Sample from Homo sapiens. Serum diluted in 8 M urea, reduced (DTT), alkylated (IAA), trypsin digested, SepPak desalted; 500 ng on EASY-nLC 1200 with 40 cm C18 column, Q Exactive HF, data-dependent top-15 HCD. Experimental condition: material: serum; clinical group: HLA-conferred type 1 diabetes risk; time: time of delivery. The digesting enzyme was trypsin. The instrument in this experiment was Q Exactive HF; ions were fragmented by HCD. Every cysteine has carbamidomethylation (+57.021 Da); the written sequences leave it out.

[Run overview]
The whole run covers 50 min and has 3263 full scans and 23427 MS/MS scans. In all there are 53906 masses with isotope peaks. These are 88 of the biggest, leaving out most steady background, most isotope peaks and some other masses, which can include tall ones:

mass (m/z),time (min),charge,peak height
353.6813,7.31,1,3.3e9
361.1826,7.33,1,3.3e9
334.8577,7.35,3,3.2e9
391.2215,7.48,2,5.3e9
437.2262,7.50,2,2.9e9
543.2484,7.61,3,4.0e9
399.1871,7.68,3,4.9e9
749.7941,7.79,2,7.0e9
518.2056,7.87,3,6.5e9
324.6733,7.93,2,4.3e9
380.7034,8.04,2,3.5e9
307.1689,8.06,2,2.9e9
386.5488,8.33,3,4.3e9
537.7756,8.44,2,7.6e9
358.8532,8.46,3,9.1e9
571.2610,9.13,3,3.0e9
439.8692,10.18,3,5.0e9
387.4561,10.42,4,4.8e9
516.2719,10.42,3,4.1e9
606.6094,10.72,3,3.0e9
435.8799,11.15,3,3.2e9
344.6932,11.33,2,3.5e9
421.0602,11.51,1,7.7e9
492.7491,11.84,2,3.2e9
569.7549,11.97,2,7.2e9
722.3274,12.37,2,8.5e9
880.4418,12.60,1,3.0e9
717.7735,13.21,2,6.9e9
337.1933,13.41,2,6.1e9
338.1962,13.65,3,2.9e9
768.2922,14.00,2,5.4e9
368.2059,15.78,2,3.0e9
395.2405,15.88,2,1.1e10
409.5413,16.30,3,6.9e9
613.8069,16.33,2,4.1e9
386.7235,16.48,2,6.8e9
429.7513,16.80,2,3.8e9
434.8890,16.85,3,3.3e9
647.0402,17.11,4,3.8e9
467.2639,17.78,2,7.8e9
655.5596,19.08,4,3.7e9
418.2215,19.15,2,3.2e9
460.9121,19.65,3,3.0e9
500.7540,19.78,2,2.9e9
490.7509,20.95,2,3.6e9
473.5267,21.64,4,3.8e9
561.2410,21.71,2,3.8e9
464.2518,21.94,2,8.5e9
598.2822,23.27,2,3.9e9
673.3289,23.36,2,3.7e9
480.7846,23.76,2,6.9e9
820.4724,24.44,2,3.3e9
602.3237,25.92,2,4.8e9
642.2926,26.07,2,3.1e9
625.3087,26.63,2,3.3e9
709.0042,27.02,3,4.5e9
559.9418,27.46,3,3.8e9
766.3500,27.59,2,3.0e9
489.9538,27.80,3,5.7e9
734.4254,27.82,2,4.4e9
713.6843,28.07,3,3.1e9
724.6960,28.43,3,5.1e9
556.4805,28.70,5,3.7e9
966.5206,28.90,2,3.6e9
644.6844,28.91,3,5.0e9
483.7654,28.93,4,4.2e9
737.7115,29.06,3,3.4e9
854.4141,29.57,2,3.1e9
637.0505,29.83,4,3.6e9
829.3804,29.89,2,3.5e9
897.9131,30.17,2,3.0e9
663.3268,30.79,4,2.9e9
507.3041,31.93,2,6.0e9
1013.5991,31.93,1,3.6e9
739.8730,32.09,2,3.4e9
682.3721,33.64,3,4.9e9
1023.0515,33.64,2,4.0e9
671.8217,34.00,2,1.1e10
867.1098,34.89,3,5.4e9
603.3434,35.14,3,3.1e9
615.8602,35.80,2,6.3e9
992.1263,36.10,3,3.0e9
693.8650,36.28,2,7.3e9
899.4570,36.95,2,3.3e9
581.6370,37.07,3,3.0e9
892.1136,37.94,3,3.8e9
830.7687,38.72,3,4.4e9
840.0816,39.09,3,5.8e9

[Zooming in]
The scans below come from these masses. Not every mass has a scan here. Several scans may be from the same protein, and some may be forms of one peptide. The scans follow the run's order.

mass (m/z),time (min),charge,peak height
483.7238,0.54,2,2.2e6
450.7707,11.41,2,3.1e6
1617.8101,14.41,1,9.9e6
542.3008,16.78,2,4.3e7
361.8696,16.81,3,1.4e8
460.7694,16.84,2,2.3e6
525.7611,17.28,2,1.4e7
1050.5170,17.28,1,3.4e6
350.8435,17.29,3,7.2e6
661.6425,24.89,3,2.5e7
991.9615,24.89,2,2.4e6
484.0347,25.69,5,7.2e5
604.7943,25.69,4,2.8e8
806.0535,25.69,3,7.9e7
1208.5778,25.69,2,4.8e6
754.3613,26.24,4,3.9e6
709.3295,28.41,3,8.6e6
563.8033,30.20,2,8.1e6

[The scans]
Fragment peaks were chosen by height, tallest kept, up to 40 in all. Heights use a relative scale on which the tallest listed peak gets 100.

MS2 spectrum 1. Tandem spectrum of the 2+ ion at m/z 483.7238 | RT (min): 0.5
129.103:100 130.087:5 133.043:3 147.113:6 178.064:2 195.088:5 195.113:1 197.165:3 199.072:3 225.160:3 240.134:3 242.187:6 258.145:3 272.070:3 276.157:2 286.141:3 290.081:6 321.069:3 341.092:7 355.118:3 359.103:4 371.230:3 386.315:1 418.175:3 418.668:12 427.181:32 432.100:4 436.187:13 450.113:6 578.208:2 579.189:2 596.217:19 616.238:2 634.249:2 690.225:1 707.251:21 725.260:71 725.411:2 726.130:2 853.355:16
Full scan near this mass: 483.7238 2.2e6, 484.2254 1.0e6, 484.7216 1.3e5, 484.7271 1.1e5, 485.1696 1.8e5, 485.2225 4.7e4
Best hit: LKECCEK
How sure: 50%
Other candidates: IKECCEK (confidence 50%)
Fragment annotation for the first candidate:
147.113 → y1
276.157 → y2
436.187 → y3
596.217 → y4
725.260 → y5
853.355 → y6
427.181 → y6(2+)
242.187 → b2
371.230 → b3
129.103 → y1-18
130.087 → y1-17
258.145 → y2-18
418.175 → y3-18
578.208 → y4-18
579.189 → y4-17
707.251 → y5-18
418.668 → y6-17(2+)
225.160 → b2-17
272.070 → int(EC-18)
290.081 → int(EC)
321.069 → int(CC)
432.100 → int(ECC-18)
450.113 → int(ECC)
133.043 → immonium C(cam)

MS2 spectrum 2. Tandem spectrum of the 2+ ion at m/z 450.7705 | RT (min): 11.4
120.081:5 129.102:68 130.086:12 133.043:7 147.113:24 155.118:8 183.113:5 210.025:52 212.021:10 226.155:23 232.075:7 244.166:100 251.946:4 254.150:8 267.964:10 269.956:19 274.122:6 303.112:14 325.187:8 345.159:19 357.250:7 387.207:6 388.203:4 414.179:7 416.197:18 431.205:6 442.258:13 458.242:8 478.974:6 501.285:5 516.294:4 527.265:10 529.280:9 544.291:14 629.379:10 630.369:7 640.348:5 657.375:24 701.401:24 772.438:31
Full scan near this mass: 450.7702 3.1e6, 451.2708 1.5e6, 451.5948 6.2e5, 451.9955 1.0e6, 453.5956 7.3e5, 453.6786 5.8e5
Best hit: KAACLLPK
How sure: 99%
Other candidates: none found
Fragment annotation:
147.113 → y1
244.166 → y2
357.250 → y3
630.369 → y5
701.401 → y6
772.438 → y7
431.205 → b4
544.291 → b5
657.375 → b6
129.102 → y1-18
130.086 → y1-17
226.155 → y2-18
183.113 → b2-17
254.150 → b3-17
414.179 → b4-17
527.265 → b5-17
640.348 → b6-17
516.294 → a5
629.379 → a6
442.258 → parent-17(2+)
232.075 → int(AC)
274.122 → int(CL)
303.112 → int(AAC)
345.159 → int(ACL)
387.207 → int(CLL)
416.197 → int(AACL)
458.242 → int(ACLL)
133.043 → immonium C(cam)

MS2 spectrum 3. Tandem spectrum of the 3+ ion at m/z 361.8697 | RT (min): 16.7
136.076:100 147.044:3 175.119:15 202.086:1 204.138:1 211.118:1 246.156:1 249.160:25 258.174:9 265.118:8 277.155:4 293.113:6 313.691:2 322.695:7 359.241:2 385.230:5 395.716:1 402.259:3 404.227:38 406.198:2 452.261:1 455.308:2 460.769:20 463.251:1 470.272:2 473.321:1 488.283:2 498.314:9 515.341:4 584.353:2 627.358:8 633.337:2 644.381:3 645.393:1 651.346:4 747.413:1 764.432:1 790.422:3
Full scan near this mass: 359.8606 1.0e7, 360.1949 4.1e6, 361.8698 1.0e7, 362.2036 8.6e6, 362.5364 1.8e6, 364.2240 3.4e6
Best hit: YLYEIARR
How sure: 99%
Other candidates: none found
Fragment annotation:
175.119 → y1
402.259 → y3
515.341 → y4
258.174 → y4(2+)
644.381 → y5
322.695 → y5(2+)
404.227 → y6(2+)
460.769 → y7(2+)
277.155 → b2
385.230 → y3-17
498.314 → y4-17
627.358 → y5-17
313.691 → y5-18(2+)
790.422 → y6-17
395.716 → y6-17(2+)
452.261 → y7-17(2+)
249.160 → a2
265.118 → int(YE-28)
293.113 → int(YE)
406.198 → int(LYE)
470.272 → int(EIAR)
136.076 → immonium Y

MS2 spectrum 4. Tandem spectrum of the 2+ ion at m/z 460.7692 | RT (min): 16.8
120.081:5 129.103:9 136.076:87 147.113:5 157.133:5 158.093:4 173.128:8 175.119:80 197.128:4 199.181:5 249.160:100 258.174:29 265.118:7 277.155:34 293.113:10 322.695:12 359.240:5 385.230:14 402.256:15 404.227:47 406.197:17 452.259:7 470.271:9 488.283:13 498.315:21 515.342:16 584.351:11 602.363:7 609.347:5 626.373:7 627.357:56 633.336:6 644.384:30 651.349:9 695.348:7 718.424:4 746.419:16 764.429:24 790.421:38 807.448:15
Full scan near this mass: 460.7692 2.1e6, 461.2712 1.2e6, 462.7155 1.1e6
Best hit: IYEIARR
How sure: 50%
Other candidates: LYEIARR (confidence 50%)
Fragment annotation for the first candidate:
175.119 → y1
402.256 → y3
515.342 → y4
258.174 → y4(2+)
644.384 → y5
322.695 → y5(2+)
807.448 → y6
404.227 → y6(2+)
277.155 → b2
406.197 → b3
746.419 → b6
158.093 → y1-17
385.230 → y3-17
498.315 → y4-17
626.373 → y5-18
627.357 → y5-17
790.421 → y6-17
249.160 → a2
718.424 → a6
452.259 → parent-17(2+)
265.118 → int(YE-28)
293.113 → int(YE)
470.271 → int(EIAR)
136.076 → immonium Y

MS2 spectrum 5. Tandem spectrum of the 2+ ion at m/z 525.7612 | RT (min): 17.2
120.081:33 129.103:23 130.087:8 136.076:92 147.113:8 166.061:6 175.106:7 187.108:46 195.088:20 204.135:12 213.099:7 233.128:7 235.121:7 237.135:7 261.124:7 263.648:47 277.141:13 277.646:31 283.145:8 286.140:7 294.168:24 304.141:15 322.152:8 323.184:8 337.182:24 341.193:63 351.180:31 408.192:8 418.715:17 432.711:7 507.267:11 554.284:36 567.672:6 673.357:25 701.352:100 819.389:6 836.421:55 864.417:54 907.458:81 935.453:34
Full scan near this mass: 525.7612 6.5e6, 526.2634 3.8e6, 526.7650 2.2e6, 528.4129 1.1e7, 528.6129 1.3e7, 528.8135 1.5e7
Best hit: RHPYFYAP
How sure: 95%
Other candidates: none found
Fragment annotation:
187.108 → y2
294.168 → b2
554.284 → b4
277.646 → b4(2+)
701.352 → b5
351.180 → b5(2+)
864.417 → b6
432.711 → b6(2+)
935.453 → b7
277.141 → b2-17
673.357 → a5
836.421 → a6
907.458 → a7
233.128 → int(PY-28)
235.121 → int(HP)
261.124 → int(PY)
408.192 → int(PYF)
120.081 → immonium F
136.076 → immonium Y

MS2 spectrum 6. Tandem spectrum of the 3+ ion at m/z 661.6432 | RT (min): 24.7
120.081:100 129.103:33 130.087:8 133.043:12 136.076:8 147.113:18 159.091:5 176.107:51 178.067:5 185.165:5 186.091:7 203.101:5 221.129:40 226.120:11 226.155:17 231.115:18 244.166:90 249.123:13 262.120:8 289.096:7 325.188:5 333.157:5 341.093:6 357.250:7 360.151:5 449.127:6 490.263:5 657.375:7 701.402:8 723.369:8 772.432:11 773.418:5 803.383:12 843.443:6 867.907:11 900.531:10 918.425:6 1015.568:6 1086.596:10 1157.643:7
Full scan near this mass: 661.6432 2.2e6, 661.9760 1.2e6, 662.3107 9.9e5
Relative to scan 2, the neutral mass is about 1082.38 Da heavier. Shared peaks include that scan's y1, y2, y3, y6 and y7.
Best hit: FTECCQAADKAACLLPK
How sure: 99%
Other candidates: none found
Fragment annotation:
147.113 → y1
244.166 → y2
357.250 → y3
701.402 → y6
772.432 → y7
900.531 → y8
1015.568 → y9
1086.596 → y10
1157.643 → y11
723.369 → y13(2+)
803.383 → y14(2+)
867.907 → y15(2+)
918.425 → y16(2+)
249.123 → b2
129.103 → y1-18
130.087 → y1-17
226.155 → y2-18
231.115 → b2-18
360.151 → b3-18
221.129 → a2
289.096 → int(CQ)
449.127 → int(CCQ)
120.081 → immonium F
133.043 → immonium C(cam)

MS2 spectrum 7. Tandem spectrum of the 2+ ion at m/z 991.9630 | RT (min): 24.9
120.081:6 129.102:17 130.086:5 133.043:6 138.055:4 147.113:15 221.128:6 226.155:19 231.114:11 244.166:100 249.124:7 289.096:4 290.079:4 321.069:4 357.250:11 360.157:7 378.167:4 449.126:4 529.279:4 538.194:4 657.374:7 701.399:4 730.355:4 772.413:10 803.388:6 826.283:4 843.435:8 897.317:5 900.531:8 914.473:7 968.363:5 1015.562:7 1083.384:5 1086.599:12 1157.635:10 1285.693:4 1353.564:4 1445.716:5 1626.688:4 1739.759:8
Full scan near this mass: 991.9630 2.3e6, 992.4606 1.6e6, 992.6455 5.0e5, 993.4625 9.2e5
The same neutral mass as scan 6, in a different charge state and at about the same time. Shared peaks include that scan's y2, y3, y6, y8, y9, y10, y11 and y14(2+).
Best hit: FTECCQAADKAACLLPK
How sure: 99%
Other candidates: none found
Fragment annotation:
147.113 → y1
244.166 → y2
357.250 → y3
701.399 → y6
900.531 → y8
1015.562 → y9
1086.599 → y10
1157.635 → y11
1285.693 → y12
1445.716 → y13
803.388 → y14(2+)
249.124 → b2
378.167 → b3
538.194 → b4
826.283 → b6
897.317 → b7
968.363 → b8
1083.384 → b9
1353.564 → b12
1626.688 → b14
1739.759 → b15
129.102 → y1-18
130.086 → y1-17
226.155 → y2-18
231.114 → b2-18
360.157 → b3-18
221.128 → a2
289.096 → int(CQ)
290.079 → int(EC)
321.069 → int(CC)
449.126 → int(CCQ)
120.081 → immonium F
133.043 → immonium C(cam)

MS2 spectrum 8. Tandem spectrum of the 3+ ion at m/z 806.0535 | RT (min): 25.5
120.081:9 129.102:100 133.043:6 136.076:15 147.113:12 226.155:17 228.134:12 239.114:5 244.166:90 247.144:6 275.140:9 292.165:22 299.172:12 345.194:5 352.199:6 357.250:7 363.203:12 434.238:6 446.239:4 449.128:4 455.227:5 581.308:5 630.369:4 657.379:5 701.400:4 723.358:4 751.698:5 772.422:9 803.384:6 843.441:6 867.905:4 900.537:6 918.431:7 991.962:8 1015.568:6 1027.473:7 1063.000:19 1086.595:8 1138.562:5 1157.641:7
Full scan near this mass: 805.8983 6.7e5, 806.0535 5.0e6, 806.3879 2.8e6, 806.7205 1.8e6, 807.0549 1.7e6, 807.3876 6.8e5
Relative to scan 7, the neutral mass is about 433.23 Da heavier. The peaks in common include scan 7's y2, y3, y6, y8, y9, y10, y11 and y14(2+).
Best hit: YKAAFTECCQAADKAACLLPK
How sure: 99%
Other candidates: none found
Fragment annotation:
147.113 → y1
244.166 → y2
357.250 → y3
630.369 → y5
701.400 → y6
900.537 → y8
1015.568 → y9
1086.595 → y10
1157.641 → y11
723.358 → y13(2+)
803.384 → y14(2+)
867.905 → y15(2+)
918.431 → y16(2+)
991.962 → y17(2+)
1027.473 → y18(2+)
1063.000 → y19(2+)
751.698 → y20(3+)
292.165 → b2
363.203 → b3
434.238 → b4
581.308 → b5
129.102 → y1-18
226.155 → y2-18
275.140 → b2-17
345.194 → b3-18
449.128 → int(CCQ)
120.081 → immonium F
133.043 → immonium C(cam)
136.076 → immonium Y

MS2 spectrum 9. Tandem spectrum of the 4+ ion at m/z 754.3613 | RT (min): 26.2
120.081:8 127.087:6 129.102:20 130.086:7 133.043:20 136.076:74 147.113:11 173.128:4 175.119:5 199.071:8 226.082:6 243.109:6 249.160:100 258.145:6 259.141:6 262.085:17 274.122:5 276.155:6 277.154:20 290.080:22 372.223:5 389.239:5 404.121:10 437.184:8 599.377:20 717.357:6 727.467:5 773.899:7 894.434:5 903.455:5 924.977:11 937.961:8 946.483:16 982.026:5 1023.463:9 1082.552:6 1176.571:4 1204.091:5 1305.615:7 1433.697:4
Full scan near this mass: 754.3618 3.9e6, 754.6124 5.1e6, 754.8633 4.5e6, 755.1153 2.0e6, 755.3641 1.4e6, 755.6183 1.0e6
Best hit: YICENQDSISSK(+43.01)LKECCEKPLLEK
How sure: 70%
Other candidates: something unlisted (confidence 30%)
Fragment annotation:
147.113 → y1
276.155 → y2
389.239 → y3
599.377 → y5
727.467 → y6
1176.571 → y9
1305.615 → y10
1433.697 → y11
717.357 → y11(2+)
773.899 → y12(2+)
946.483 → y15(2+)
277.154 → b2
437.184 → b3
129.102 → y1-18
130.086 → y1-17
258.145 → y2-18
937.961 → y15-17(2+)
259.141 → b2-18
249.160 → a2
243.109 → int(NQ)
262.085 → int(CE-28)
274.122 → int(IC)
290.080 → int(CE)
372.223 → int(SK(+43.01)L)
404.121 → int(CEN)
133.043 → immonium C(cam)
136.076 → immonium Y

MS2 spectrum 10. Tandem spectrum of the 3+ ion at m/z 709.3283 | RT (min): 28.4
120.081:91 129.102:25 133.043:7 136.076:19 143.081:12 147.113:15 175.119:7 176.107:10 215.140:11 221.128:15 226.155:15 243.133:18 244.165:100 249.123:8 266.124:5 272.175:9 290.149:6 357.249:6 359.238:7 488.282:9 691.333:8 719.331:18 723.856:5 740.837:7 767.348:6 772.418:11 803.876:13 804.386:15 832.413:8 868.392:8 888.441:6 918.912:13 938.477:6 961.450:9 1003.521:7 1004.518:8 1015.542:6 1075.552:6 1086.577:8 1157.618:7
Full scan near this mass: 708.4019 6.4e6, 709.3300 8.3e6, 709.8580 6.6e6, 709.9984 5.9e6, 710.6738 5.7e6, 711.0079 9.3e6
Against scan 7, the neutral mass is about 143.05 Da heavier. The peaks in common include that scan's y1, y2, y3 and y11.
Best hit: AAFTECCQ(+0.98)AADKAACLLPK
How sure: 98%
Other candidates: none found
Fragment annotation:
147.113 → y1
244.165 → y2
357.249 → y3
1157.618 → y11
723.856 → y13(2+)
803.876 → y14(2+)
868.392 → y15(2+)
918.912 → y16(2+)
143.081 → b2
290.149 → b3
129.102 → y1-18
226.155 → y2-18
221.128 → int(FT-28)
249.123 → int(FT)
120.081 → immonium F
133.043 → immonium C(cam)

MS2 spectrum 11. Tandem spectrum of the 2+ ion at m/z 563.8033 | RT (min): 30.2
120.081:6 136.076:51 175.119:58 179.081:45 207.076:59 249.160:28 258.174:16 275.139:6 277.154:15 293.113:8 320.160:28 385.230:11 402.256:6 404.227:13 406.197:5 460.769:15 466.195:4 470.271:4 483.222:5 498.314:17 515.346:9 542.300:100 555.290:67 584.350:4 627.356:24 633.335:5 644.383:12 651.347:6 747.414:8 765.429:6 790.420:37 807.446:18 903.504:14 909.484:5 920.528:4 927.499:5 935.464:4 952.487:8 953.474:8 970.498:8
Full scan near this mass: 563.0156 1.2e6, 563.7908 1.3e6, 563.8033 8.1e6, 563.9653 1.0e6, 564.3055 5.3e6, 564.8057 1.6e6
Relative to scan 3, this peptide measures about 43.00 Da heavier. Recurring here: that scan's y1, y3, y4, y4(2+), y5, y6(2+) and y7(2+). Moved by the same mass: scan 3's b2 to 320.160.
Best hit: (+43.01)-YLYEIARR
How sure: 90%
Other candidates: none found
Fragment annotation:
175.119 → y1
402.256 → y3
515.346 → y4
258.174 → y4(2+)
644.383 → y5
807.446 → y6
404.227 → y6(2+)
920.528 → y7
460.769 → y7(2+)
207.076 → b1
320.160 → b2
483.222 → b3
952.487 → b7
385.230 → y3-17
498.314 → y4-17
627.356 → y5-17
790.420 → y6-17
903.504 → y7-17
935.464 → b7-17
179.081 → a1
555.290 → parent-17(2+)
249.160 → int(LY-28)
277.154 → int(LY)
293.113 → int(YE)
406.197 → int(LYE)
470.271 → int(EIAR)
136.076 → immonium Y

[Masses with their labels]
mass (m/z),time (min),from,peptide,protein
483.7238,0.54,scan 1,LKECCEK (I or L uncertain),ALB (or a close relative)
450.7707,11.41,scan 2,KAACLLPK,ALB
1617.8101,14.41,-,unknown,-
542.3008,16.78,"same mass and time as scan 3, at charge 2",YLYEIARR,ALB
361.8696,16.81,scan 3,YLYEIARR,ALB
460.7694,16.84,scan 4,IYEIARR (I or L uncertain),ALB (or a close relative)
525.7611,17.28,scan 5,RHPYFYAP,ALB
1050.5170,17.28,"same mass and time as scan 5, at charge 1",RHPYFYAP,ALB
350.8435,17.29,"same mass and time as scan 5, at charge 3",RHPYFYAP,ALB
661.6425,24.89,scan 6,FTECCQAADKAACLLPK,ALB
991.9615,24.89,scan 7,FTECCQAADKAACLLPK,ALB
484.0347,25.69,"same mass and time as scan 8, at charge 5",YKAAFTECCQAADKAACLLPK,ALB
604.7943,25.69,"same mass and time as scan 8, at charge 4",YKAAFTECCQAADKAACLLPK,ALB
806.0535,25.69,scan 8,YKAAFTECCQAADKAACLLPK,ALB
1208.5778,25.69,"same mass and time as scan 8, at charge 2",YKAAFTECCQAADKAACLLPK,ALB
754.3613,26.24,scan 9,YICENQDSISSK(+43.01)LKECCEKPLLEK (uncertain),"ALB, if the peptide is right"
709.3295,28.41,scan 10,AAFTECCQ(+0.98)AADKAACLLPK,ALB
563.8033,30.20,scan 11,(+43.01)-YLYEIARR,ALB

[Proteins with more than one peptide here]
- Scans 1, 2, 3, 4, 5, 6, 7, 8, 10 and 11: 8 peptides of Albumin (ALB, P02768). These scans cover residues 162-176, 185-205 and 299-305 of its 609 residues. 2 of the peptides could also come from a close relative. Scan 9 may belong here too.